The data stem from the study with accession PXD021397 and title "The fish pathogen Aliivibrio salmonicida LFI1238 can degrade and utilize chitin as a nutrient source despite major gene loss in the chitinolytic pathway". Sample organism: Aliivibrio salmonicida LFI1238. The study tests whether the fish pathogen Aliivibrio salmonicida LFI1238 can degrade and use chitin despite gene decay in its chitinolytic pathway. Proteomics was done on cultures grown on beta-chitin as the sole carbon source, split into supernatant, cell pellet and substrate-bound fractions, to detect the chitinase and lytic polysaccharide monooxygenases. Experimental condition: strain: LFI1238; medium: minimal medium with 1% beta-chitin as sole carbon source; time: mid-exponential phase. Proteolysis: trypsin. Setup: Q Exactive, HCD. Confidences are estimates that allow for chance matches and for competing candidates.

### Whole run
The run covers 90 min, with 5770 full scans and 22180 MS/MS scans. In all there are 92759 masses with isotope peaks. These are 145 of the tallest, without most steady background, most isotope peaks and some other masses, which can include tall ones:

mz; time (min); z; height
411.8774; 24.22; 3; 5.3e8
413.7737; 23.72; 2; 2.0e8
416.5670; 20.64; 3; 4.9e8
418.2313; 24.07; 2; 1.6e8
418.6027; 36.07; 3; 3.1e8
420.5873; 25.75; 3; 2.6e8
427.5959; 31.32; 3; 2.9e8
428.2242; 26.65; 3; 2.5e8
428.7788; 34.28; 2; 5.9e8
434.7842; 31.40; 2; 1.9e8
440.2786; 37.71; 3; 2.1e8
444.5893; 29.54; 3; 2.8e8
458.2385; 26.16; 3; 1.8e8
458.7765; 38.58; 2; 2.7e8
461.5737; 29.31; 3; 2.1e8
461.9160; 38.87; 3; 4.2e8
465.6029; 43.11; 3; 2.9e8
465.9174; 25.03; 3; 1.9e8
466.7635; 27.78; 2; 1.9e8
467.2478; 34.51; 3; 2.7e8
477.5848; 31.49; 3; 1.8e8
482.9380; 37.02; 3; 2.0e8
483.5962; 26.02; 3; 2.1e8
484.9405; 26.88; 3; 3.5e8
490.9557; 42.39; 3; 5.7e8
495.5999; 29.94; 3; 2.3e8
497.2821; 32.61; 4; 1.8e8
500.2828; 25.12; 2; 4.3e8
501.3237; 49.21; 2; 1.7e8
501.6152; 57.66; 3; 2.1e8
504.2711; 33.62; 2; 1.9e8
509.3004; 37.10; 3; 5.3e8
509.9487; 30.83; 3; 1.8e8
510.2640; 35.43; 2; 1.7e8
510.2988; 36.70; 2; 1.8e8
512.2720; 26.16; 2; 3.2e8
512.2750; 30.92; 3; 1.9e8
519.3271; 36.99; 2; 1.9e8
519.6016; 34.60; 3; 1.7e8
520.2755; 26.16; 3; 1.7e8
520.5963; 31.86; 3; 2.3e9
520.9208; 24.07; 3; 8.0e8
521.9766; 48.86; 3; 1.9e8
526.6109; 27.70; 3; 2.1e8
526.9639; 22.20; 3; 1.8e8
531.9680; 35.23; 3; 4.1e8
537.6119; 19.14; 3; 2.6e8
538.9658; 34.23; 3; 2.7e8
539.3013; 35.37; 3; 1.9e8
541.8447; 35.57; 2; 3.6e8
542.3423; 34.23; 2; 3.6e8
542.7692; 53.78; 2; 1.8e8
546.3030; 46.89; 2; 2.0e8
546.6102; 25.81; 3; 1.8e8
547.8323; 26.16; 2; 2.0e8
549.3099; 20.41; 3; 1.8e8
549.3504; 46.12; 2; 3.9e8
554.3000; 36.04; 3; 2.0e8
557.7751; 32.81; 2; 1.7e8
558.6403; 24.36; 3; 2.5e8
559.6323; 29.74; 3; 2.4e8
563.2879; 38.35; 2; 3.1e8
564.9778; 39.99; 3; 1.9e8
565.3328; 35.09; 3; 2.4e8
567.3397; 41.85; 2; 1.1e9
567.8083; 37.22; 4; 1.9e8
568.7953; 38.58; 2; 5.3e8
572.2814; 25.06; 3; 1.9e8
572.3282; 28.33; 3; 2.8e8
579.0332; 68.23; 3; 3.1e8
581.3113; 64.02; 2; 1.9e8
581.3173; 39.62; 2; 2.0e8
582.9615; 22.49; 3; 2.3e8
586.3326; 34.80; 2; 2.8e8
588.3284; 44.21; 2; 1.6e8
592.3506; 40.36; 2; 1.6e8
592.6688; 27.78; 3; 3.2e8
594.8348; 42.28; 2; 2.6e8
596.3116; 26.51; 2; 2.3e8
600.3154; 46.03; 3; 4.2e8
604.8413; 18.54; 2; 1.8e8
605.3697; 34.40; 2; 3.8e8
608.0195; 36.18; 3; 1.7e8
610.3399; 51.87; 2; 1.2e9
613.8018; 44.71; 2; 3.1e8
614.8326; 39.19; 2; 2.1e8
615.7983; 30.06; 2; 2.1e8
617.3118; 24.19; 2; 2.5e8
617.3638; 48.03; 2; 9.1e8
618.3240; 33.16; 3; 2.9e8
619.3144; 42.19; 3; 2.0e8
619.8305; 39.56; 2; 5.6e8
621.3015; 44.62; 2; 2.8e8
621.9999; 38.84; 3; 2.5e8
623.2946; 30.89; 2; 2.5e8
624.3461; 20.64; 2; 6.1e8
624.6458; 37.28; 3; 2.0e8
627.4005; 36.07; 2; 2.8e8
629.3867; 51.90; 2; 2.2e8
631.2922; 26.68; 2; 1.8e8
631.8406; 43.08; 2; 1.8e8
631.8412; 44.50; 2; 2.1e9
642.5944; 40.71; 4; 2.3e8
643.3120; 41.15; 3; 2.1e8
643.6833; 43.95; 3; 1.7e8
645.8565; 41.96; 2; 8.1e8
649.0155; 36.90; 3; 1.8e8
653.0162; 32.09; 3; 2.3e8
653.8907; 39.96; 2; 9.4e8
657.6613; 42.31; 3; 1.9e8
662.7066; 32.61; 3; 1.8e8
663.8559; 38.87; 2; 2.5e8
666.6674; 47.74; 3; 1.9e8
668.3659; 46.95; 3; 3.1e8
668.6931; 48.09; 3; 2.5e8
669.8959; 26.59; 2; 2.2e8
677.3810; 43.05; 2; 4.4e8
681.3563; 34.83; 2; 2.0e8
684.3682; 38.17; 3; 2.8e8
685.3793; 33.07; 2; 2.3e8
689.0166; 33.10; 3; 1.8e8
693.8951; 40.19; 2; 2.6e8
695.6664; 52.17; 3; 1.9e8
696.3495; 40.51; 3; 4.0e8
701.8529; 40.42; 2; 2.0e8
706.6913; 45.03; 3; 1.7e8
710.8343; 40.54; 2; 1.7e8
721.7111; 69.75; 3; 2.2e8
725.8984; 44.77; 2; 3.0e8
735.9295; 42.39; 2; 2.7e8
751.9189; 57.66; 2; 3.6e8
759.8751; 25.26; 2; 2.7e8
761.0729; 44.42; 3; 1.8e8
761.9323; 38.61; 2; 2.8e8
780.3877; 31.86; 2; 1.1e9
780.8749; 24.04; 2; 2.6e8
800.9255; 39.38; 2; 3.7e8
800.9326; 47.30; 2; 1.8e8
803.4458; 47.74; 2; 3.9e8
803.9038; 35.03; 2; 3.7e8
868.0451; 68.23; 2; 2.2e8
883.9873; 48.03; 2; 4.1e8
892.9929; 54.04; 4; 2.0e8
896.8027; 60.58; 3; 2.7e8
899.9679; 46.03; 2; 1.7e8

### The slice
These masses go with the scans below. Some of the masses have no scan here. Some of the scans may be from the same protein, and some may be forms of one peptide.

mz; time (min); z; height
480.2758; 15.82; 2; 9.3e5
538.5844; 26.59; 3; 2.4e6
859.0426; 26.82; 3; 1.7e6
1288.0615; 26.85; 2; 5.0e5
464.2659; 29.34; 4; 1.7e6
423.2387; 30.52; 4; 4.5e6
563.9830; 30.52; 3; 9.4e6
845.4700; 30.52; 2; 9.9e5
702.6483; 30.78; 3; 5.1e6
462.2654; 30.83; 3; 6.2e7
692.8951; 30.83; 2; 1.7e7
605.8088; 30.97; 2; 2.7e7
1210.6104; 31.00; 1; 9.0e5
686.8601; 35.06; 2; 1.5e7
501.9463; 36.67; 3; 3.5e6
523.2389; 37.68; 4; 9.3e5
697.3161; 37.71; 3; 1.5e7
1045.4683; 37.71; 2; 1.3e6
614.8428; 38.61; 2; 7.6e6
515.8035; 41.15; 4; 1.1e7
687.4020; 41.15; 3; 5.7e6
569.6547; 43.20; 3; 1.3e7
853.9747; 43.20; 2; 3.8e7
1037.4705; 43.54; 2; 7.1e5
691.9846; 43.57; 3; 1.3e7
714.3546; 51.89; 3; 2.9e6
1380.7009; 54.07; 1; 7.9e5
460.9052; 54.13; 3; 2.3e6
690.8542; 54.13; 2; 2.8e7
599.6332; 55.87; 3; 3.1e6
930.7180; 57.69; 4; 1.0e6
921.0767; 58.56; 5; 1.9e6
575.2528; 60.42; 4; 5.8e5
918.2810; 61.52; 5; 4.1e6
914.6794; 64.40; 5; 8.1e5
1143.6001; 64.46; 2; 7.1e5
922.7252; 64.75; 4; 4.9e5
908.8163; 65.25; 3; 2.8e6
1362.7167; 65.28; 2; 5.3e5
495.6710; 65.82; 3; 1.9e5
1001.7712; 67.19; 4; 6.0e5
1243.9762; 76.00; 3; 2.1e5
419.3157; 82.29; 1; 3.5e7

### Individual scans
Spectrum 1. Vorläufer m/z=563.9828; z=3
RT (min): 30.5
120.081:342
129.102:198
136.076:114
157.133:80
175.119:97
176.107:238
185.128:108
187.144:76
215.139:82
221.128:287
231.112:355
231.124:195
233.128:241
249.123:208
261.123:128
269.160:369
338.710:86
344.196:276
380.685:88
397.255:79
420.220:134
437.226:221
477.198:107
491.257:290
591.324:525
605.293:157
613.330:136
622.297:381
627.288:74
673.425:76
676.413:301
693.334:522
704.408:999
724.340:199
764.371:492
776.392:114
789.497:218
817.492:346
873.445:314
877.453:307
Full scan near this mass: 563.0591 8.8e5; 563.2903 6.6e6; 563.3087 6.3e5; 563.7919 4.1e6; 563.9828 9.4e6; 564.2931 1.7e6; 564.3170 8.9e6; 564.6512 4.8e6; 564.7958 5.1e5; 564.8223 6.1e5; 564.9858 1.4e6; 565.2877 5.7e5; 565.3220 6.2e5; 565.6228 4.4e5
Rank 1: SRYLALLPYTDKHL
Certainty: confident
Assigned peaks:
269.160 y2
397.255 y3
613.330 y5
776.392 y6
873.445 y7
437.226 y7++
591.324 b5
704.408 b6
817.492 b7
344.196 b6-NH3++
676.413 a6
789.497 a7
477.198 internal PYTD
605.293 internal PYTDK
136.076 immonium Y

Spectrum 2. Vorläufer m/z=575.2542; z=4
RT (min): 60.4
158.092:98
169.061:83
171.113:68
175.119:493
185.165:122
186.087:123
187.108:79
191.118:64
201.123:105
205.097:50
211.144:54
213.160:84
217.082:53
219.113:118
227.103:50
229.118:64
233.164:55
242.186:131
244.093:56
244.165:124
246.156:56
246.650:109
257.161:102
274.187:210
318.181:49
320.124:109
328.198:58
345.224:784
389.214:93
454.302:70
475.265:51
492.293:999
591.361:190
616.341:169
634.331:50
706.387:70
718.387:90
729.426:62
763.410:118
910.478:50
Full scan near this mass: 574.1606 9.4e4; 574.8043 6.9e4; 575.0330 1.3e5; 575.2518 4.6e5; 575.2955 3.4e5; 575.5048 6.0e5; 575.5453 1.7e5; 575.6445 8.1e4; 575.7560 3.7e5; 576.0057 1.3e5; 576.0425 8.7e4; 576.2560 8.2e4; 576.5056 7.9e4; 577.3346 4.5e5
Rank 1: unknown

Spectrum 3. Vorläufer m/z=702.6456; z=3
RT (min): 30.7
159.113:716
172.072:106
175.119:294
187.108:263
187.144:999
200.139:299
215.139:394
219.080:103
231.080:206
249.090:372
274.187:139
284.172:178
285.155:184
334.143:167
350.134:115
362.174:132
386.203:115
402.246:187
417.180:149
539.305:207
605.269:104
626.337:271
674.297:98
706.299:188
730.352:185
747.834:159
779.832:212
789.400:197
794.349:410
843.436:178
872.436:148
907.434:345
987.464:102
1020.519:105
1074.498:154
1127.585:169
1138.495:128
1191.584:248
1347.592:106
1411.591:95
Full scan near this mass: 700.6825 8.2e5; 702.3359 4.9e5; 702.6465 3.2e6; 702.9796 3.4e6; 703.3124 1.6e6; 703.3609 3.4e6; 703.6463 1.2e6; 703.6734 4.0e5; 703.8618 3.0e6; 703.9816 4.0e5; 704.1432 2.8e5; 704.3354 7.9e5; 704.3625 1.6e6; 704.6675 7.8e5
Rank 1: SVM(+15.99)TLFSDASDM(+15.99)YSHQVR
Certainty: confident
Assigned peaks:
175.119 y1
274.187 y2
402.246 y3
539.305 y4
626.337 y5
789.400 y6
1138.495 y9
605.269 y10++
1411.591 y12
706.299 y12++
779.832 y13++
187.108 b2
334.143 b3
386.203 y6-H2O++
872.436 y7-CH4SO
987.464 y8-CH4SO
1074.498 y9-CH4SO
1347.592 y12-CH4SO
674.297 y12-CH4SO++
747.834 y13-CH4SO++
417.180 b4-H2O
159.113 a2
350.134 internal FSD
362.174 internal M(+15.99)TL
Probably co-isolated: TLGNLIAM(+15.99)YEHK, charge 2, m/z 703.36; its peaks: b2 215.139, y2 284.172, y6 794.349, y7 907.434, y8 1020.519, y10 1191.584

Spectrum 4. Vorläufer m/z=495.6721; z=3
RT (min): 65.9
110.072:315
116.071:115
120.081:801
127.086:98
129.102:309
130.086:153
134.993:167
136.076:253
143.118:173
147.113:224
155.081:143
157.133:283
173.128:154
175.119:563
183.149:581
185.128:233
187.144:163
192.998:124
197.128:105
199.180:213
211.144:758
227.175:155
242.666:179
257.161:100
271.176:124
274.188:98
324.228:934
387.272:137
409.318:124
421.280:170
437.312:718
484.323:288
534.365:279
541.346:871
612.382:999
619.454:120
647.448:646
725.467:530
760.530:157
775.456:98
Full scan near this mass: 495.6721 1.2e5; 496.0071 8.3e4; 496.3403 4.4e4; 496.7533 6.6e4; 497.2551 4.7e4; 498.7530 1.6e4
Rank 1: PIILPLILAGPIVR
Certainty: probable
Assigned peaks:
175.119 y1
274.188 y2
387.272 y3
484.323 y4
242.666 y4++
541.346 y5
271.176 y5++
612.382 y6
725.467 y7
211.144 b2
324.228 b3
437.312 b4
534.365 b5
647.448 b6
760.530 b7
257.161 y2-NH3
183.149 a2
409.318 a4
619.454 a6
127.086 internal GP-CO
155.081 internal GP
157.133 internal LA-CO
185.128 internal LA
199.180 internal II-CO
227.175 internal II

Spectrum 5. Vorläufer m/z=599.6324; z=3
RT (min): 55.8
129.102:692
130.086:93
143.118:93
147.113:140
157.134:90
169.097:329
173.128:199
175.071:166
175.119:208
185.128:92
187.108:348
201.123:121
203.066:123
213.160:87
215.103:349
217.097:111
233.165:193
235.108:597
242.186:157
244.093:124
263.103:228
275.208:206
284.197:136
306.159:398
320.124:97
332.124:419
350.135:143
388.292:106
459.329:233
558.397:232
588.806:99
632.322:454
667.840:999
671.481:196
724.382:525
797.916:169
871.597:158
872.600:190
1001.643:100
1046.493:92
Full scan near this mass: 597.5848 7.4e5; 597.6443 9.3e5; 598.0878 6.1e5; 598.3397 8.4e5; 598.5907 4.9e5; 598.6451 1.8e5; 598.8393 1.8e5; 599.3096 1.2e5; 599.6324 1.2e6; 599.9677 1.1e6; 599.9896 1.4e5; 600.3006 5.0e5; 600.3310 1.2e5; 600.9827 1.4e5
Rank 1: DSFLASLTEIEREMR
Certainty: confident
Assigned peaks:
175.119 y1
306.159 y2
588.806 y9++
632.322 y10++
667.840 y11++
724.382 y12++
797.916 y13++
203.066 b2
350.135 b3
1046.493 y8-NH3
332.124 b3-H2O
175.071 a2

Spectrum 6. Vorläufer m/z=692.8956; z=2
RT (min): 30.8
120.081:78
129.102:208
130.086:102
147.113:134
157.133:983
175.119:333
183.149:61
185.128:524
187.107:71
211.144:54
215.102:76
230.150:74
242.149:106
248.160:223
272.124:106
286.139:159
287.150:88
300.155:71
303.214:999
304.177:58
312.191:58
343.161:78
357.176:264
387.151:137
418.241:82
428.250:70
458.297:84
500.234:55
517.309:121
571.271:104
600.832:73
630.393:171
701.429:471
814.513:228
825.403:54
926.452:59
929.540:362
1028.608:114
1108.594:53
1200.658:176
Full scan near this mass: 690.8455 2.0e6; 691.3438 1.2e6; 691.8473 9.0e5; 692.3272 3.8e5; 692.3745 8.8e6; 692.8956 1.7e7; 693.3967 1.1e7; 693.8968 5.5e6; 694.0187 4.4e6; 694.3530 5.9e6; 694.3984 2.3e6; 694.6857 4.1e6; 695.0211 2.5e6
Rank 1: ALGDVDIAIVDKR
Certainty: confident
Assigned peaks:
175.119 y1
303.214 y2
418.241 y3
517.309 y4
630.393 y5
701.429 y6
814.513 y7
929.540 y8
1028.608 y9
1200.658 y11
600.832 y11++
185.128 b2
242.149 b3
357.176 b4
571.271 b6
157.133 a2
187.107 internal DV-CO
215.102 internal DV
272.124 internal GDV
286.139 internal LGD
300.155 internal DIA
387.151 internal GDVD

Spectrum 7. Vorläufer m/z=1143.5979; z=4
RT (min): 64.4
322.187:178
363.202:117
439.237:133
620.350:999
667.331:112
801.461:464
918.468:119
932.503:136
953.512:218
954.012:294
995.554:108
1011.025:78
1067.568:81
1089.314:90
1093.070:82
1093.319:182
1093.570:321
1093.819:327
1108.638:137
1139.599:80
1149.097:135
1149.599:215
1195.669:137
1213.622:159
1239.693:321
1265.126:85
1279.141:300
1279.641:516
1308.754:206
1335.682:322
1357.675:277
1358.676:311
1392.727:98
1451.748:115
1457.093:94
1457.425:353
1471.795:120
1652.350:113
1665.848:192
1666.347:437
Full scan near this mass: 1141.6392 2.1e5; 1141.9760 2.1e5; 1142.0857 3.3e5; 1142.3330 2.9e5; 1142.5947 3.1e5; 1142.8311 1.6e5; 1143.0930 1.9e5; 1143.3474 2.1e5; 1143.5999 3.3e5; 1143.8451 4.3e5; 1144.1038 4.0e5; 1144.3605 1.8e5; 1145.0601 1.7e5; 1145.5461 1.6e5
Rank 1: TVPTLVDRELALYNSNIIMEYLDERFPHPPLMPVYPVAR at M+2
Certainty: likely
Could also be: TVPTLVDRELALYN(+0.98)SNIIMEYLDERFPHPPLMPVYPVAR at M+1 (unlikely); TVPTLVDRELALYNSN(+0.98)IIMEYLDERFPHPPLMPVYPVAR at M+1 (unlikely)
Deamidation and a 13C precursor both add about 1 Da.
Assigned peaks (top candidate):
801.461 y7
932.503 y8
1239.693 y11
620.350 y11++
953.512 y16++
1011.025 y17++
1067.568 y18++
1149.097 y19++
1213.622 y20++
1279.141 y21++
1335.682 y22++
1457.093 y37+++
1093.070 y37++++
1195.669 b11
1308.754 b12
1665.848 b28++
439.237 internal PPLM
954.012 y16++ M+1
1093.319 y37++++ M+1
1093.570 y37++++ M+2
1093.819 y37++++ M+3
1149.599 y19++ M+1
1279.641 y21++ M+1
1457.425 y37+++ M+1
1666.347 b28++ M+1

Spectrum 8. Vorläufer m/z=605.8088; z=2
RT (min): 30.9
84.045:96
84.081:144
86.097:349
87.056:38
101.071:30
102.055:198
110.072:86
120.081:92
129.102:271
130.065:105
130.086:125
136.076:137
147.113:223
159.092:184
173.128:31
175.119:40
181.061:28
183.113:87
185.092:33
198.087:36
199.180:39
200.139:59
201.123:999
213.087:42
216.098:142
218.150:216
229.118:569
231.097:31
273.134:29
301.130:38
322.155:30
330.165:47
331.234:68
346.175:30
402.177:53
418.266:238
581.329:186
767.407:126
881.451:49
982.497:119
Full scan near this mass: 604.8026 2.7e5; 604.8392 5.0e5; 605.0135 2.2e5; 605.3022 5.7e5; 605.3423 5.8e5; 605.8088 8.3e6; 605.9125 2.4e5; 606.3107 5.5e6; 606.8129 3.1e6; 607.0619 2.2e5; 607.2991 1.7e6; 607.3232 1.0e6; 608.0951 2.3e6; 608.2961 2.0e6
Rank 1: VETNWYSLAK
Certainty: confident
Assigned peaks:
147.113 y1
218.150 y2
331.234 y3
418.266 y4
581.329 y5
767.407 y6
881.451 y7
982.497 y8
229.118 b2
330.165 b3
129.102 y1-H2O
130.086 y1-NH3
200.139 y2-H2O
201.123 a2
198.087 internal TN-H2O
213.087 internal ET-H2O
216.098 internal TN
231.097 internal ET
273.134 internal NW-CO
301.130 internal NW
402.177 internal TNW
84.045 immonium E-H2O
84.081 immonium K-NH3
86.097 immonium L/I
87.056 immonium N
102.055 immonium E
136.076 immonium Y
159.092 immonium W

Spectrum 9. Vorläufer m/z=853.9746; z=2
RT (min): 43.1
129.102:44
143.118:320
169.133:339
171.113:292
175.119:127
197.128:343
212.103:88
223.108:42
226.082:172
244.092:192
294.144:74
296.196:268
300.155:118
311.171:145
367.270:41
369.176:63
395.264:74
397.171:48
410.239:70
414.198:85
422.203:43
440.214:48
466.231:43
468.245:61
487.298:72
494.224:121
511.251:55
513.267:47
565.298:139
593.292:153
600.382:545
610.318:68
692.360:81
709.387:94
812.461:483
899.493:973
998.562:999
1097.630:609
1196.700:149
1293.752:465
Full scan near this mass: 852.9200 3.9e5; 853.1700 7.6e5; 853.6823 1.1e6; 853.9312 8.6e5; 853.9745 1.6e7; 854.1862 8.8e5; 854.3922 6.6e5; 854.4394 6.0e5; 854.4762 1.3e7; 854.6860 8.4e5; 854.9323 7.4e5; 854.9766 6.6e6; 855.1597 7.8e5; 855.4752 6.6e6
Rank 1: GLENPVVVSPDLGGVVR
Certainty: confident
Assigned peaks:
175.119 y1
487.298 y5
600.382 y6
812.461 y8
899.493 y9
998.562 y10
1097.630 y11
1196.700 y12
1293.752 y13
171.113 b2
300.155 b3
414.198 b4
511.251 b5
610.318 b6
709.387 b7
397.171 b4-NH3
494.224 b5-NH3
593.292 b6-NH3
692.360 b7-NH3
143.118 a2
169.133 internal PV-CO
197.128 internal PV
212.103 internal NP
226.082 internal EN-H2O
244.092 internal EN
296.196 internal PVV
311.171 internal NPV
395.264 internal PVVV
410.239 internal NPVV
440.214 internal ENPV

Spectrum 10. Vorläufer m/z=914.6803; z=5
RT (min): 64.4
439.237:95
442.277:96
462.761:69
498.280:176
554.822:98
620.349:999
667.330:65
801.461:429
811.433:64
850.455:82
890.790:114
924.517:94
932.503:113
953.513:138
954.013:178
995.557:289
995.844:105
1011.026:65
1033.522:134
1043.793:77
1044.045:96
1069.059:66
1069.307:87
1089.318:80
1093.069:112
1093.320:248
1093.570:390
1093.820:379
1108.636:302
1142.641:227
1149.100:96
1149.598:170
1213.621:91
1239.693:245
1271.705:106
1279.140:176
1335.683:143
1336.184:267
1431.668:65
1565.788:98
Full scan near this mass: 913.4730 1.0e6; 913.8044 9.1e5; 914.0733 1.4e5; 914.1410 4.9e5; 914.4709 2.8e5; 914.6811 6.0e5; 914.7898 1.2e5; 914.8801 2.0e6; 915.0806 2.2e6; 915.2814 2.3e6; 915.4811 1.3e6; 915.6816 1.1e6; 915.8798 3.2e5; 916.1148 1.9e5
Rank 1: TVPTLVDRELALYNSNIIMEYLDERFPHPPLMPVYPVAR
Certainty: probable
Assigned peaks:
442.277 y4
801.461 y7
932.503 y8
1142.641 y10
1239.693 y11
620.349 y11++
953.513 y16++
1011.026 y17++
1149.100 y19++
1213.621 y20++
1279.140 y21++
1335.683 y22++
890.790 y22+++
1033.522 y26+++
439.237 internal PPLM
954.013 y16++ M+1
1149.598 y19++ M+1
1336.184 y22++ M+1

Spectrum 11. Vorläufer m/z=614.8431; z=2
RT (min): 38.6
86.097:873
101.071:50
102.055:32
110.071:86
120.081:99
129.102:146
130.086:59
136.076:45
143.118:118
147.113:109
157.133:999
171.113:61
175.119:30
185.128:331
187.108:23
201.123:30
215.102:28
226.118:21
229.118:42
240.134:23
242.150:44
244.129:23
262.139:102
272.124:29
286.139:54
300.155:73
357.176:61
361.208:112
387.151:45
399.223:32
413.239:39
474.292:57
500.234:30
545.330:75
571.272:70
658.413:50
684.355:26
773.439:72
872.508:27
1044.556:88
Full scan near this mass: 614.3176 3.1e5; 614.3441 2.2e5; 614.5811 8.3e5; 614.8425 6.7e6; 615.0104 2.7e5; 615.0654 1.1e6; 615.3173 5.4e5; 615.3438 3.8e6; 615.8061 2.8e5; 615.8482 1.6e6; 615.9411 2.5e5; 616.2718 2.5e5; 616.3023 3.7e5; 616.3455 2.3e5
Compared with scan 6, this peptide measures about 156.10 Da lighter. Shared peaks include that scan's b2, b3, b4 and b6. Shifted by that mass: that scan's y2 to 147.113 (y1 here), y3 to 262.139 (y2 here), y4 to 361.208 (y3 here), y5 to 474.292 (y4 here), y6 to 545.330 (y5 here).
Rank 1: ALGDVDIAIVDK
Certainty: confident
Assigned peaks:
147.113 y1
262.139 y2
361.208 y3
474.292 y4
545.330 y5
658.413 y6
773.439 y7
872.508 y8
1044.556 y10
185.128 b2
242.150 b3
357.176 b4
571.272 b6
684.355 b7
129.102 y1-H2O
130.086 y1-NH3
244.129 y2-H2O
157.133 a2
143.118 internal LG-CO
171.113 internal LG
187.108 internal DV-CO
201.123 internal DI-CO
215.102 internal DV
229.118 internal DI
272.124 internal GDV
286.139 internal LGD
300.155 internal DIA
387.151 internal GDVD
399.223 internal VDIA
413.239 internal DIAI
86.097 immonium L/I

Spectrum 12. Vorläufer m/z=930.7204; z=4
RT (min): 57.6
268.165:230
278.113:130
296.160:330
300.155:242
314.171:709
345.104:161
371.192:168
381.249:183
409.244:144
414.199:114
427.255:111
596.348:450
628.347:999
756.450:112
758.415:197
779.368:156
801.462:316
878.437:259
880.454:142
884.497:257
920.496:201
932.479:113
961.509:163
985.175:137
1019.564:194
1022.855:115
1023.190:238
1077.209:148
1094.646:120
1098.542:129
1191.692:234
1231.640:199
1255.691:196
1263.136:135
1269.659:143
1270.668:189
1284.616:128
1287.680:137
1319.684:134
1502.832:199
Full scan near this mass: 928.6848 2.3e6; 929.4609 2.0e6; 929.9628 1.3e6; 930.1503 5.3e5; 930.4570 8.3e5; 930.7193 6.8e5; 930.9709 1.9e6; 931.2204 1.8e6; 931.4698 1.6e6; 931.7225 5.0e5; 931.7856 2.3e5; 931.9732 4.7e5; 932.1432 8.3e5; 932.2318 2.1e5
Rank 1: ELALYNSNIIM(+15.99)EYLDERFPHPPLM(+15.99)PVYPVAR
Certainty: possible
Assigned peaks:
801.462 y7
1255.691 y11
628.347 y11++
961.509 y16++
1098.542 y27+++
314.171 b3
427.255 b4
884.497 y8-CH4SO
1191.692 y11-CH4SO
596.348 y11-CH4SO++
296.160 b3-H2O
409.244 b4-H2O
268.165 internal PVA

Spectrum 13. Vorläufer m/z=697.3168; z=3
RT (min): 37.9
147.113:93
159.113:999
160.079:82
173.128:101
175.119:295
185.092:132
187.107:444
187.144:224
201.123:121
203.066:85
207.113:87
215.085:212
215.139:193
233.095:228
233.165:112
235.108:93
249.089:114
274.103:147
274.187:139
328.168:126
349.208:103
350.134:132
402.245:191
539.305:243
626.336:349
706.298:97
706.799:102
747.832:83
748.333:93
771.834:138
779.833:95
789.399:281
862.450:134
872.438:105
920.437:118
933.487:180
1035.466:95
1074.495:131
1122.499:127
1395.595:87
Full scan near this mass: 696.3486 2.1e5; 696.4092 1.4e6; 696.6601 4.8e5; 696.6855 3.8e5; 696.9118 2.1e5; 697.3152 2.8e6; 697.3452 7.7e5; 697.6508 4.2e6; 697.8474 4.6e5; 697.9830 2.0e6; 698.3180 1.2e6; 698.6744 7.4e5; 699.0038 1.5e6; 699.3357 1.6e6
Against scan 3, the neutral mass is about 15.99 Da lighter. Recurring here: scan 3's b2, y1, y2, y3, y4, y5 and y6. Shifted by that mass, divided by the ion's charge: that scan's y9 to 1122.499, y12 to 1395.595, y13++ to 771.834.
Rank 1: SVM(+15.99)TLFSDASDMYSHQVR
Certainty: confident
Assigned peaks:
175.119 y1
274.187 y2
402.245 y3
539.305 y4
626.336 y5
789.399 y6
920.437 y7
1035.466 y8
1122.499 y9
1395.595 y12
771.834 y13++
187.107 b2
159.113 a2
187.144 internal TL-CO
203.066 internal SD
207.113 internal FS-CO
215.139 internal TL
235.108 internal FS
249.089 internal M(+15.99)T
274.103 internal SDA
350.134 internal FSD

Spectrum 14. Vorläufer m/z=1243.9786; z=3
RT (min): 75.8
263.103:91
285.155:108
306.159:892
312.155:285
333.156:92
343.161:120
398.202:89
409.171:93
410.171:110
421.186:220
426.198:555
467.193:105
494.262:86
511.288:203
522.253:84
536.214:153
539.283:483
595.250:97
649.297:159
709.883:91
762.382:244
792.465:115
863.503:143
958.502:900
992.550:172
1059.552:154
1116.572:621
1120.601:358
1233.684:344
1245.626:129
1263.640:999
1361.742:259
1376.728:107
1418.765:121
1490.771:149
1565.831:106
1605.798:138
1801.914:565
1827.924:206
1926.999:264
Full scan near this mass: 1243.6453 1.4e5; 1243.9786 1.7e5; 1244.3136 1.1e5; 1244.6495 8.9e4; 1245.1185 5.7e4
Rank 1: VLTIDLHAEQIQGFFDVPVDNIFGTPVLLDDMR at M+2
Certainty: confident
Assigned peaks:
306.159 y2
421.186 y3
536.214 y4
649.297 y5
762.382 y6
958.502 y8
1059.552 y9
1116.572 y10
1263.640 y11
1376.728 y12
1490.771 y13
1605.798 y14
1801.914 y16
792.465 b7
863.503 b8
992.550 b9
1120.601 b10
1233.684 b11
1361.742 b12
1418.765 b13
709.883 b13++
1565.831 b14
1827.924 b16
1926.999 b17
1245.626 y11-H2O
263.103 internal FD
312.155 internal DVP
333.156 internal QGF
343.161 internal DNI
410.171 internal FFD
426.198 internal PVDN
467.193 internal GFFD
539.283 internal PVDNI

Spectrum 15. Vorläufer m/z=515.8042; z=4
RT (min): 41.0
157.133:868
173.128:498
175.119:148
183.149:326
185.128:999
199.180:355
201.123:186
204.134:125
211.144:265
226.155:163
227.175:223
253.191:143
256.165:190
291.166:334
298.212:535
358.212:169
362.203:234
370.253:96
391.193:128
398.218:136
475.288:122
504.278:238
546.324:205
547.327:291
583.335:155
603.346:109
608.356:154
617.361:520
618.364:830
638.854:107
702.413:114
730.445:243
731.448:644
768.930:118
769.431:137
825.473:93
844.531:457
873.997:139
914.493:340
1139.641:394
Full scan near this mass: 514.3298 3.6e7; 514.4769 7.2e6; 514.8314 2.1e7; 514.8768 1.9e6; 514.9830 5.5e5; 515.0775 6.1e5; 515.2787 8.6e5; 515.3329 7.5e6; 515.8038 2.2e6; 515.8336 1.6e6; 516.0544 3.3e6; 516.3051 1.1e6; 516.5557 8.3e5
Rank 1: ISLPLFLHPKPDVVLSER
Certainty: confident
Assigned peaks:
175.119 y1
391.193 y3
504.278 y4
603.346 y5
702.413 y6
914.493 y8
1139.641 y10
638.854 y11++
768.930 y13++
825.473 y14++
873.997 y15++
201.123 b2
173.128 a2
358.212 internal PLF
398.218 internal FLH
608.356 internal PLFLH
769.431 y13++ M+1
Probably co-isolated: ALLLAALASGK, charge 2, m/z 514.33; its peaks: b2 185.128, y2 204.134, y3 291.166, b3 298.212, y4 362.203, y5 475.288, y6 546.324, y7 617.361, y8 730.445

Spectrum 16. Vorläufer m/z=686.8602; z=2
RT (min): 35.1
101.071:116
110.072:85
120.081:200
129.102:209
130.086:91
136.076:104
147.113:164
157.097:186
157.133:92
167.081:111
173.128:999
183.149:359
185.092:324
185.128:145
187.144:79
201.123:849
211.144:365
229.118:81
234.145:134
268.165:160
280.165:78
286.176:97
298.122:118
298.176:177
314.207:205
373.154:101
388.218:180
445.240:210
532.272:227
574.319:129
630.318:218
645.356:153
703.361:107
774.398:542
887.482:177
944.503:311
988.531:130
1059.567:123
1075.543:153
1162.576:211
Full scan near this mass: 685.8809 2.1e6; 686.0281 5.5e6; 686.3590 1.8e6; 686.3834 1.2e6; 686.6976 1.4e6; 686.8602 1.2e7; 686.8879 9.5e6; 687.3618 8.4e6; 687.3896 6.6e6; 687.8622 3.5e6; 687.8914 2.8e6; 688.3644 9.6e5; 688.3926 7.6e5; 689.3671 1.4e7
Rank 1: LPSMGIELSGPGSK
Certainty: confident
Assigned peaks:
147.113 y1
234.145 y2
388.218 y4
445.240 y5
532.272 y6
645.356 y7
774.398 y8
887.482 y9
944.503 y10
1075.543 y11
1162.576 y12
630.318 y13++
211.144 b2
298.176 b3
129.102 y1-H2O
130.086 y1-NH3
280.165 b3-H2O
183.149 a2
157.097 internal PS-CO
167.081 internal PS-H2O
185.092 internal PS
373.154 internal PSMG
Probably co-isolated: TVIATLAEADQIK, charge 2, m/z 686.89; its peaks: b2 201.123, b3 314.207, y5 574.319, y6 703.361, y9 988.531, y10 1059.567

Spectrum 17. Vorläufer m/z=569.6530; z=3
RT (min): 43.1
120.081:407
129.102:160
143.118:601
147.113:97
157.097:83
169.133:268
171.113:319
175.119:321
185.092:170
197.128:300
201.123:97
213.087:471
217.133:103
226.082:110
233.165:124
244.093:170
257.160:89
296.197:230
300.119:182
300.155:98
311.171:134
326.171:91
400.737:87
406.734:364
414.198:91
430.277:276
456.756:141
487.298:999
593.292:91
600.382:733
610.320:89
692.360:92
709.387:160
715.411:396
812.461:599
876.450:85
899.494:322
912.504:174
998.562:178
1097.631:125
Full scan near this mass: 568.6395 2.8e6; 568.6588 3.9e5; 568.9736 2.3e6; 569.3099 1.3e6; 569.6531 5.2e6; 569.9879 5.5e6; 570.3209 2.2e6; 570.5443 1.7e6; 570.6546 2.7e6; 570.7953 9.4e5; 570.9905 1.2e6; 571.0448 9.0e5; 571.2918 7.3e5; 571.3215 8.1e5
Same neutral mass as scan 9, at another charge and at about the same time. The peaks in common include scan 9's b7, y1, y5, y6, y8, y9, y10 and y11.
Rank 1: GLENPVVVSPDLGGVVR
Certainty: confident
Assigned peaks:
175.119 y1
430.277 y4
487.298 y5
600.382 y6
715.411 y7
812.461 y8
406.734 y8++
899.494 y9
998.562 y10
1097.631 y11
171.113 b2
300.155 b3
414.198 b4
610.320 b6
709.387 b7
257.160 y2-NH3
593.292 b6-NH3
692.360 b7-NH3
143.118 a2
129.102 internal GV-CO
157.097 internal GV
169.133 internal PV-CO
185.092 internal SP
197.128 internal PV
213.087 internal PD
226.082 internal EN-H2O
244.093 internal EN
296.197 internal PVV
300.119 internal SPD
311.171 internal NPV
326.171 internal PDL

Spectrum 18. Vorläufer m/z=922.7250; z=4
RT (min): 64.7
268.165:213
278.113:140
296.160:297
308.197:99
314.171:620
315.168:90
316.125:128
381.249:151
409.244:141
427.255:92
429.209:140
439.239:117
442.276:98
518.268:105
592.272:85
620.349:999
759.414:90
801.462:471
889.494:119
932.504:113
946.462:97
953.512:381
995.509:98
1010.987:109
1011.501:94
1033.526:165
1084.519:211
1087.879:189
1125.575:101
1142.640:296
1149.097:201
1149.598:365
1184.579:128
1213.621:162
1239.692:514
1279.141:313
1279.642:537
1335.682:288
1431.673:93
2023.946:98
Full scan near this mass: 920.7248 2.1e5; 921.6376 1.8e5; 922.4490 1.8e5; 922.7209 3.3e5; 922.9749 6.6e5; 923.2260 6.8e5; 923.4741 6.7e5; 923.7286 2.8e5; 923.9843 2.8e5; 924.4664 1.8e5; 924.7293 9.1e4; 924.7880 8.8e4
Compared with scan 10, the neutral mass is about 881.49 Da lighter. Recurring here: scan 10's y11, y11++, y16++, y19++, y20++, y21++, y22++ and y26+++.
Rank 1: ELALYNSNIIMEYLDERFPHPPLMPVYPVAR
Certainty: probable
Assigned peaks:
442.276 y4
801.462 y7
932.504 y8
1142.640 y10
1239.692 y11
620.349 y11++
953.512 y16++
1149.097 y19++
1213.621 y20++
1279.141 y21++
1335.682 y22++
1033.526 y26+++
1087.879 y27+++
1125.575 y28+++
314.171 b3
427.255 b4
296.160 b3-H2O
409.244 b4-H2O
268.165 internal PVA
278.113 internal YN
308.197 internal PPL
315.168 internal SNI
316.125 internal NSN
429.209 internal NSNI
439.239 internal PPLM
1149.598 y19++ M+1
1279.642 y21++ M+1

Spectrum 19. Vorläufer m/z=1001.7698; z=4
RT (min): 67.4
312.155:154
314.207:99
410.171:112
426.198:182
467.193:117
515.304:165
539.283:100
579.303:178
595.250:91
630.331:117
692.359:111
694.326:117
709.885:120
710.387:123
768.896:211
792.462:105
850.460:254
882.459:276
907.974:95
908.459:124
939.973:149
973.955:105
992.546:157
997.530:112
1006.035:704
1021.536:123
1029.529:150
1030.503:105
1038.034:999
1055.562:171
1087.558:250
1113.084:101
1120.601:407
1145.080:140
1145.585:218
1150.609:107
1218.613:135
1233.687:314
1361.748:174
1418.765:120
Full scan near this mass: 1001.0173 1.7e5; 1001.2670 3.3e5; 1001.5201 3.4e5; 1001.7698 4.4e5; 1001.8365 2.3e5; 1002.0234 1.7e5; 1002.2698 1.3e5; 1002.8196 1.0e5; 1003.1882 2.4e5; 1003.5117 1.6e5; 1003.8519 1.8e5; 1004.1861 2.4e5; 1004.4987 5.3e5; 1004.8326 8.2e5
Rank 1: VLTIDLHAEQIQGFFDVPVDNIFGTPVLLDDM(+15.99)RTR at M+3
Certainty: probable
Assigned peaks:
579.303 y4
694.326 y5
768.896 y13++
882.459 y15++
939.973 y16++
1038.034 y18++
692.359 y18+++
1087.558 y19++
1145.080 y20++
1218.613 y21++
314.207 b3
792.462 b7
992.546 b9
1120.601 b10
1233.687 b11
1361.748 b12
1418.765 b13
709.885 b13++
515.304 y4-CH4SO
630.331 y5-CH4SO
850.460 y15-CH4SO++
907.974 y16-CH4SO++
1006.035 y18-CH4SO++
1029.529 y18-NH3++
1055.562 y19-CH4SO++
1113.084 y20-CH4SO++
312.155 internal DVP
410.171 internal FFD
426.198 internal PVDN
467.193 internal GFFD
539.283 internal PVDNI
710.387 b13++ M+1
1145.585 y20++ M+1

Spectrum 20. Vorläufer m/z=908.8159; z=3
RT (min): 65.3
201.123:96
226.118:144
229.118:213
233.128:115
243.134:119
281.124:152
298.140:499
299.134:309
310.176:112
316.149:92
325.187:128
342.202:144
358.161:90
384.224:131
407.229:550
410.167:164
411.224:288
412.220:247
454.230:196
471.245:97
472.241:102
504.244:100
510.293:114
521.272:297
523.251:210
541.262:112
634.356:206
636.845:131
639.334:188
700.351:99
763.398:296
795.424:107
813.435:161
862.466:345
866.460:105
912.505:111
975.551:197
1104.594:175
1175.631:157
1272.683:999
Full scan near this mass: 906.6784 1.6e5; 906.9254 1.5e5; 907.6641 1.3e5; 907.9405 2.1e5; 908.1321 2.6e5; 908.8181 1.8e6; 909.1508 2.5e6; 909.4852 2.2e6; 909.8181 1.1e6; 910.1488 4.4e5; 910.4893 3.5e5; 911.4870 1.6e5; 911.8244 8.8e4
Rank 1: GVSVEVELVEPSNLPAELVELNPYK
Certainty: confident
Assigned peaks:
310.176 y2
407.229 y3
521.272 y4
634.356 y5
763.398 y6
862.466 y7
975.551 y8
1104.594 y9
1175.631 y10
1272.683 y11
636.845 y11++
472.241 b5
700.351 b7
813.435 b8
912.505 b9
504.244 y4-NH3
226.118 b3-H2O
325.187 b4-H2O
454.230 b5-H2O
795.424 b8-H2O
201.123 internal VE-CO
229.118 internal VE
243.134 internal EL
281.124 internal PSN-H2O
298.140 internal PAE
299.134 internal PSN
316.149 internal SVE
342.202 internal VEL
358.161 internal EVE
411.224 internal LPAE
412.220 internal PSNL
471.245 internal EVEL
510.293 internal PAELV
639.334 internal PAELVE

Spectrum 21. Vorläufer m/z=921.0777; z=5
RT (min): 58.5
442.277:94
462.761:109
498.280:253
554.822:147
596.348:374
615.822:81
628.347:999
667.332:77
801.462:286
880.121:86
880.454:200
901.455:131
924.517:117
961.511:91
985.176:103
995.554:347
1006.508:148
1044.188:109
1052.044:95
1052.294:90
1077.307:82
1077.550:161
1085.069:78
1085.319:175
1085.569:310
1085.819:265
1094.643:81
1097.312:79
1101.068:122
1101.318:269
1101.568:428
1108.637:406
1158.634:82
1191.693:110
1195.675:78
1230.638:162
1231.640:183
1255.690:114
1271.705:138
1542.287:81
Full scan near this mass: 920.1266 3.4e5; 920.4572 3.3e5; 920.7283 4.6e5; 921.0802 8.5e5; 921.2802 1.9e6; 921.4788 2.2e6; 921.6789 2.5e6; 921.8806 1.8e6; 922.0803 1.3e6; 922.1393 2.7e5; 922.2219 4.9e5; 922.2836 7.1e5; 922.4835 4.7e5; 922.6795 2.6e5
Compared with scan 10, the neutral mass is about 31.99 Da heavier. Recurring here: scan 10's y4 and y7. Shifted by that mass, divided by the ion's charge: scan 10's y22+++ to 901.455, y26+++ to 1044.188.
Rank 1: TVPTLVDRELALYNSNIIM(+15.99)EYLDERFPHPPLM(+15.99)PVYPVAR
Certainty: possible
Assigned peaks:
442.277 y4
801.462 y7
1158.634 y10
1255.690 y11
628.347 y11++
961.511 y16++
901.455 y22+++
1044.188 y26+++
1195.675 b11
1094.643 y10-CH4SO
1191.693 y11-CH4SO
596.348 y11-CH4SO++

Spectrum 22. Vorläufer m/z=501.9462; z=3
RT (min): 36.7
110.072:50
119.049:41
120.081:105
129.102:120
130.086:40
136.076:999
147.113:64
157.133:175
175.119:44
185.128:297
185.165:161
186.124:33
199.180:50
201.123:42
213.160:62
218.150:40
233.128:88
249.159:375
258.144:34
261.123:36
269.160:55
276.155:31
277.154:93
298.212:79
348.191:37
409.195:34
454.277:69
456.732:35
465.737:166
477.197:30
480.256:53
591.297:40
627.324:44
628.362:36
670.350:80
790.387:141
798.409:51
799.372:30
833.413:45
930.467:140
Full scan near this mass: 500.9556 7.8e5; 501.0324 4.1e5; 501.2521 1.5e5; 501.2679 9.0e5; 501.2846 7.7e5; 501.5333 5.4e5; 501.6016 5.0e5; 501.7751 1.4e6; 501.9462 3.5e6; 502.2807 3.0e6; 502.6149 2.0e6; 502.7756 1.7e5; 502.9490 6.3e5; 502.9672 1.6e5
Rank 1: YLALLPYTDK(+57.02)HL
Certainty: likely
Assigned peaks:
269.160 y2
454.277 y3
670.350 y5
833.413 y6
930.467 y7
465.737 y7++
277.154 b2
348.191 b3
456.732 y7-H2O++
249.159 a2
157.133 internal LA-CO
185.128 internal LA
233.128 internal PY-CO
261.123 internal PY
298.212 internal LAL
477.197 internal PYTD
799.372 internal PYTDK(+57.02)H
110.072 immonium H
136.076 immonium Y

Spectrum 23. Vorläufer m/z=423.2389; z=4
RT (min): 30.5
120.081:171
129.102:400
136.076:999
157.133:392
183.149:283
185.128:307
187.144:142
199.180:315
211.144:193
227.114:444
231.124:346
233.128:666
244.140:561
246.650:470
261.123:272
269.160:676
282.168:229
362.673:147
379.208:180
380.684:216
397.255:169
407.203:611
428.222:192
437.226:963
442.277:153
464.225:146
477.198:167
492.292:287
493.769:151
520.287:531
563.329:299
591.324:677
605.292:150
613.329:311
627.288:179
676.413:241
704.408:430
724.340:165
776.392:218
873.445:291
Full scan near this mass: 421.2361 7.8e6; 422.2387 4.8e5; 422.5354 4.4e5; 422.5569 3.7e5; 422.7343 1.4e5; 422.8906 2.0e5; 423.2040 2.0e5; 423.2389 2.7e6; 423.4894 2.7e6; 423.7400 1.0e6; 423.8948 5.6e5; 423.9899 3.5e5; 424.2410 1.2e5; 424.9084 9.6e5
The same neutral mass as scan 1, at another charge and at about the same time. Shared peaks include scan 1's b5, b6, y2, y3, y5, y6, y7 and y7++.
Rank 1: SRYLALLPYTDKHL
Certainty: confident
Assigned peaks:
269.160 y2
397.255 y3
613.329 y5
776.392 y6
873.445 y7
437.226 y7++
493.769 y8++
244.140 b2
407.203 b3
520.287 b4
591.324 b5
704.408 b6
428.222 y7-H2O++
227.114 b2-NH3
379.208 a3
492.292 a4
563.329 a5
676.413 a6
157.133 internal LA-CO
183.149 internal LP-CO
185.128 internal LA
211.144 internal LP
233.128 internal PY-CO
261.123 internal PY
477.198 internal PYTD
605.292 internal PYTDK
136.076 immonium Y

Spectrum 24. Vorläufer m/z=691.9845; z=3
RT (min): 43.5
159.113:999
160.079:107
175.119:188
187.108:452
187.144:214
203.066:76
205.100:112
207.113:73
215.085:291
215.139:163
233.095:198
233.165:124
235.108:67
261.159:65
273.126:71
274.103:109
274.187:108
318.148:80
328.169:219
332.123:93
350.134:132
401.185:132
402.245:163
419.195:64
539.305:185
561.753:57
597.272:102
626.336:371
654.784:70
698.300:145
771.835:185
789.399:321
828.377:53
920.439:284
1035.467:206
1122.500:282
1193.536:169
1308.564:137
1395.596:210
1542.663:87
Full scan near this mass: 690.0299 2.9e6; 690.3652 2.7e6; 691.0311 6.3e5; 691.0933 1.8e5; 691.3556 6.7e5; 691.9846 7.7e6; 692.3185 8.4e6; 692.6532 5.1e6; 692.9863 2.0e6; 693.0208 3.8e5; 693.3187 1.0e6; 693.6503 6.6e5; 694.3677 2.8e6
Against scan 13, this peptide measures about 16.00 Da lighter. Shared peaks include scan 13's y4, y5, y6, y7, y8, y9, y12 and y13++.
Rank 1: SVMTLFSDASDMYSHQVR
Certainty: confident
Assigned peaks:
175.119 y1
274.187 y2
402.245 y3
539.305 y4
626.336 y5
789.399 y6
920.439 y7
1035.467 y8
1122.500 y9
561.753 y9++
1193.536 y10
597.272 y10++
1308.564 y11
654.784 y11++
1395.596 y12
698.300 y12++
1542.663 y13
771.835 y13++
828.377 y14++
187.108 b2
318.148 b3
419.195 b4
401.185 b4-H2O
159.113 a2
187.144 internal TL-CO
203.066 internal SD
205.100 internal MT-CO
207.113 internal FS-CO
215.085 internal MT-H2O
215.139 internal TL
233.095 internal MT
233.165 internal LF-CO
235.108 internal FS
261.159 internal LF
274.103 internal SDA
332.123 internal FSD-H2O
350.134 internal FSD

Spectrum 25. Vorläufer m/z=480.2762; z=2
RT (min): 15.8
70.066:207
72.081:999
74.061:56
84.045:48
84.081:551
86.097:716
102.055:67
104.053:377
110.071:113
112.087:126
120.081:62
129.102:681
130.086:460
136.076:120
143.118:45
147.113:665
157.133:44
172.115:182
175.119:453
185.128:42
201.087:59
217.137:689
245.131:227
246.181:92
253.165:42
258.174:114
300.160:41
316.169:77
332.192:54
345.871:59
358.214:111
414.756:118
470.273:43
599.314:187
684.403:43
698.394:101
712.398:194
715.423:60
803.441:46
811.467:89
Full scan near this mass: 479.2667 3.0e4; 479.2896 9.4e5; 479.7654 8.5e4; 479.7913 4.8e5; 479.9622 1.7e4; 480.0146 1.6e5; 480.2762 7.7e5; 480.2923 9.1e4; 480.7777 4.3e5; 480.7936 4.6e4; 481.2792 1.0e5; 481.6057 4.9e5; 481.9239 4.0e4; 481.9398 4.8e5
Rank 1: MLAEAIRR
Certainty: confident
Assigned peaks:
175.119 y1
258.174 y4++
715.423 y6
358.214 y6++
414.756 y7++
245.131 b2
316.169 b3
698.394 y6-NH3
217.137 a2
470.273 internal EAIR
84.045 immonium E-H2O
86.097 immonium L/I
102.055 immonium E
104.053 immonium M
112.087 immonium R-NH3

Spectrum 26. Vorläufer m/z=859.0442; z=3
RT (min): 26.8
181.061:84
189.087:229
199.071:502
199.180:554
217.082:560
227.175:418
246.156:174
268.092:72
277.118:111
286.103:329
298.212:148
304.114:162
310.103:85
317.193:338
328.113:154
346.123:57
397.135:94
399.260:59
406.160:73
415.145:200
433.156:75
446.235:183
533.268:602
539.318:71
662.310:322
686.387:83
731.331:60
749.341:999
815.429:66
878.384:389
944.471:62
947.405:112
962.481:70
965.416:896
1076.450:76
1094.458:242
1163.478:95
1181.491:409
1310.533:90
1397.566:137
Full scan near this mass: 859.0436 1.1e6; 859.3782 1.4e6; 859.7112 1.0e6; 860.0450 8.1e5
Rank 1: IIATGTFEESESESESESESEAAR
Certainty: confident
Assigned peaks:
246.156 y2
317.193 y3
446.235 y4
533.268 y5
662.310 y6
749.341 y7
878.384 y8
965.416 y9
1094.458 y10
1181.491 y11
1310.533 y12
1397.566 y13
227.175 b2
298.212 b3
399.260 b4
962.481 b9
731.331 y7-H2O
947.405 y9-H2O
1076.450 y10-H2O
1163.478 y11-H2O
539.318 b6-H2O
686.387 b7-H2O
815.429 b8-H2O
944.471 b9-H2O
199.180 a2
189.087 internal ES-CO
199.071 internal ES-H2O
217.082 internal ES
277.118 internal FE
286.103 internal SES-H2O
304.114 internal SES
328.113 internal EES-H2O
346.123 internal EES
406.160 internal FEE
433.156 internal ESES

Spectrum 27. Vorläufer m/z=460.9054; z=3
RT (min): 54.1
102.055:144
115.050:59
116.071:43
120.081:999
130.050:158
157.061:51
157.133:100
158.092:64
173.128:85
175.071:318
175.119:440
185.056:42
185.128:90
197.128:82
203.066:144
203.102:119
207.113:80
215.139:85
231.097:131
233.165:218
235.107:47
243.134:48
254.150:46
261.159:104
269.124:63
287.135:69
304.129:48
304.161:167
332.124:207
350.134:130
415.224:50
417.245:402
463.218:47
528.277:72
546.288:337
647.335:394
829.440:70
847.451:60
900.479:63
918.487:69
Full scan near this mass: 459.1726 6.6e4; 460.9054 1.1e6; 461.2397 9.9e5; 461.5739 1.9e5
Against scan 5, the neutral mass is about 416.18 Da lighter. The peaks in common include scan 5's b2, b3 and y1.
Rank 1: DSFLASLTEIER
Certainty: confident
Assigned peaks:
175.119 y1
304.161 y2
417.245 y3
546.288 y4
647.335 y5
847.451 y7
918.487 y8
203.066 b2
350.134 b3
463.218 b4
158.092 y1-NH3
287.135 y2-NH3
528.277 y4-H2O
829.440 y7-H2O
415.224 y7-H2O++
900.479 y8-H2O
185.056 b2-H2O
332.124 b3-H2O
175.071 a2
157.133 internal LA-CO
185.128 internal LA
197.128 internal LT-H2O
203.102 internal TE-CO
207.113 internal SF-CO
215.139 internal LT
231.097 internal TE
233.165 internal FL-CO
235.107 internal SF
243.134 internal EI
261.159 internal FL
102.055 immonium E
120.081 immonium F

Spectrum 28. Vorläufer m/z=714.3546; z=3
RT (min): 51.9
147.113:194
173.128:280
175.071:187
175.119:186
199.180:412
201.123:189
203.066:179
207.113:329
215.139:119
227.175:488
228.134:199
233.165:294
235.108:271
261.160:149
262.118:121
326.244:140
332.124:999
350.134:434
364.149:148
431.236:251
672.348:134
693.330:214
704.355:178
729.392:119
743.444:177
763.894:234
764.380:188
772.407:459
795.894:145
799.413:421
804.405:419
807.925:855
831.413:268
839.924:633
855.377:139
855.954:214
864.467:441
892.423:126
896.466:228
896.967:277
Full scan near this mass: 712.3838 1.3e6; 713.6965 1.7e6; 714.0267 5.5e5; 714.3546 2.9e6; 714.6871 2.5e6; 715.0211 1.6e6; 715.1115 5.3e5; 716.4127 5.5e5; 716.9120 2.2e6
Against scan 5, this peptide measures about 344.17 Da heavier. Shared peaks include that scan's b2 and b3. Shifted by that mass, divided by the ion's charge: that scan's y10++ to 804.405 (y13++ here), y11++ to 839.924 (y14++ here), y12++ to 896.466 (y15++ here).
Rank 1: DSFLASLTEIEREM(+15.99)RLTN
Certainty: probable
Assigned peaks:
704.355 y11++
804.405 y13++
839.924 y14++
896.466 y15++
203.066 b2
350.134 b3
672.348 y11-CH4SO++
772.407 y13-CH4SO++
795.894 y13-NH3++
807.925 y14-CH4SO++
831.413 y14-NH3++
864.467 y15-CH4SO++
332.124 b3-H2O
175.071 a2
896.967 y15++ M+1

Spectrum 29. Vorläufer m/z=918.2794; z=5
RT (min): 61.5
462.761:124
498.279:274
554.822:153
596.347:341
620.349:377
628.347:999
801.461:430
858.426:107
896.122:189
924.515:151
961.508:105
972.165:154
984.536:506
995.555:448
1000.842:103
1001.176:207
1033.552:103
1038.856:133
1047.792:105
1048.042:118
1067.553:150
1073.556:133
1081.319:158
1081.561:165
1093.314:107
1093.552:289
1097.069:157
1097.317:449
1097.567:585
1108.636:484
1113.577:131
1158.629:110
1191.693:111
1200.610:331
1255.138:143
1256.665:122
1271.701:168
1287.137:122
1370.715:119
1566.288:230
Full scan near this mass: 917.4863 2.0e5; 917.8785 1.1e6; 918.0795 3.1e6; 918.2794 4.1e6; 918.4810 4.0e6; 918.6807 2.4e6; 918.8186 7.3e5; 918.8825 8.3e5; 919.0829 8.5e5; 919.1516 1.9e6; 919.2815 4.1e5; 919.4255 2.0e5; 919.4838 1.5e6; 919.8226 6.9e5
Rank 1: TVPTLVDRELALYNSNIIMEYLDERFPHPPLM(+15.99)PVYPVAR at M+2
Certainty: possible
Assigned peaks:
801.461 y7
1158.629 y10
628.347 y11++
961.508 y16++
1287.137 y21++
858.426 y21+++
896.122 y22+++
1000.842 y25+++
1038.856 y26+++
1191.693 y11-CH4SO
596.347 y11-CH4SO++
1255.138 y21-CH4SO++
1001.176 y25+++ M+1

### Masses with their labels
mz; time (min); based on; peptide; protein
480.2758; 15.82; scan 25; MLAEAIRR; prs
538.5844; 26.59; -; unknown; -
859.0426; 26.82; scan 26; IIATGTFEESESESESESESEAAR; sspA
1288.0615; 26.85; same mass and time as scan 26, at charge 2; IIATGTFEESESESESESESEAAR; sspA
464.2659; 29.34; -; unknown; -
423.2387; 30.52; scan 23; SRYLALLPYTDKHL; rpsR
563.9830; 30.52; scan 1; SRYLALLPYTDKHL; rpsR
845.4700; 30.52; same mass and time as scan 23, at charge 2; SRYLALLPYTDKHL; rpsR
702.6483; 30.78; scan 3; SVM(+15.99)TLFSDASDM(+15.99)YSHQVR; sspA
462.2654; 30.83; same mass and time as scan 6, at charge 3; ALGDVDIAIVDKR; prs
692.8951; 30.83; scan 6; ALGDVDIAIVDKR; prs
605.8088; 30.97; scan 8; VETNWYSLAK; sspA
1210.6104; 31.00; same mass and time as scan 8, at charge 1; VETNWYSLAK; sspA
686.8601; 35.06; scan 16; LPSMGIELSGPGSK; sspA
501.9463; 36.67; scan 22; YLALLPYTDK(+57.02)HL (uncertain); rpsR, if the peptide is right
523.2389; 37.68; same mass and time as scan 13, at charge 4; SVM(+15.99)TLFSDASDMYSHQVR; sspA
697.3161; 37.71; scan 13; SVM(+15.99)TLFSDASDMYSHQVR; sspA
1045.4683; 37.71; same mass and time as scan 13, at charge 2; SVM(+15.99)TLFSDASDMYSHQVR; sspA
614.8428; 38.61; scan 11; ALGDVDIAIVDK; prs
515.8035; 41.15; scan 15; ISLPLFLHPKPDVVLSER; 2-oxoglutarate-dependent ethylene/succinate-forming enzyme (B6EIU4)
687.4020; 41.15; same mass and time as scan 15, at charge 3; ISLPLFLHPKPDVVLSER; 2-oxoglutarate-dependent ethylene/succinate-forming enzyme (B6EIU4)
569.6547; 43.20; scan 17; GLENPVVVSPDLGGVVR; prs
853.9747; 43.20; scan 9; GLENPVVVSPDLGGVVR; prs
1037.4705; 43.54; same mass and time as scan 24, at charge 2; SVMTLFSDASDMYSHQVR; sspA
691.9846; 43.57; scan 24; SVMTLFSDASDMYSHQVR; sspA
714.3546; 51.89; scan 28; DSFLASLTEIEREM(+15.99)RLTN; sspA
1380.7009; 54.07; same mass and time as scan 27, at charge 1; DSFLASLTEIER; sspA
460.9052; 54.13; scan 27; DSFLASLTEIER; sspA
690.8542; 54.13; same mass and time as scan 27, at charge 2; DSFLASLTEIER; sspA
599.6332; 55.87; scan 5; DSFLASLTEIEREMR; sspA
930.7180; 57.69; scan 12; ELALYNSNIIM(+15.99)EYLDERFPHPPLM(+15.99)PVYPVAR (uncertain); sspA, if the peptide is right
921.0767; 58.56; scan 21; TVPTLVDRELALYNSNIIM(+15.99)EYLDERFPHPPLM(+15.99)PVYPVAR (uncertain); sspA, if the peptide is right
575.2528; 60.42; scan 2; unknown; -
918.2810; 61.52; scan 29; TVPTLVDRELALYNSNIIMEYLDERFPHPPLM(+15.99)PVYPVAR at M+2 (uncertain); sspA, if the peptide is right
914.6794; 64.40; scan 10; TVPTLVDRELALYNSNIIMEYLDERFPHPPLMPVYPVAR; sspA
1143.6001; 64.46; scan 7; TVPTLVDRELALYNSNIIMEYLDERFPHPPLMPVYPVAR at M+2 (uncertain); sspA
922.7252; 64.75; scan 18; ELALYNSNIIMEYLDERFPHPPLMPVYPVAR; sspA
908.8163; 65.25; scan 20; GVSVEVELVEPSNLPAELVELNPYK; sspA
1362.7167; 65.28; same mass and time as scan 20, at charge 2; GVSVEVELVEPSNLPAELVELNPYK; sspA
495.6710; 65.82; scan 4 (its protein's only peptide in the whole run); PIILPLILAGPIVR; PhoD-like phosphatase metallophosphatase domain-containing protein (B6ESD4) (rests on one peptide)
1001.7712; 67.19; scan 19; VLTIDLHAEQIQGFFDVPVDNIFGTPVLLDDM(+15.99)RTR at M+3; prs
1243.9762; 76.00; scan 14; VLTIDLHAEQIQGFFDVPVDNIFGTPVLLDDMR at M+2; prs
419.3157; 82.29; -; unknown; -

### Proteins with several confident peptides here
- Scans 3, 5, 7, 8, 10, 13, 16, 18, 20, 24, 26, 27 and 28: 10 peptides of Stringent starvation protein A (sspA, B6ELJ0). These scans cover residues 9-26, 33-96, 106-139, 178-191 and 204-221 of its 221 residues. Scans 12, 21 and 29 may belong here too.
- Scans 6, 9, 11, 14, 17, 19 and 25: 6 peptides of Ribose-phosphate pyrophosphokinase (prs, B6EHH1). These scans cover residues 142-193, 200-212 and 312-319 of its 332 residues.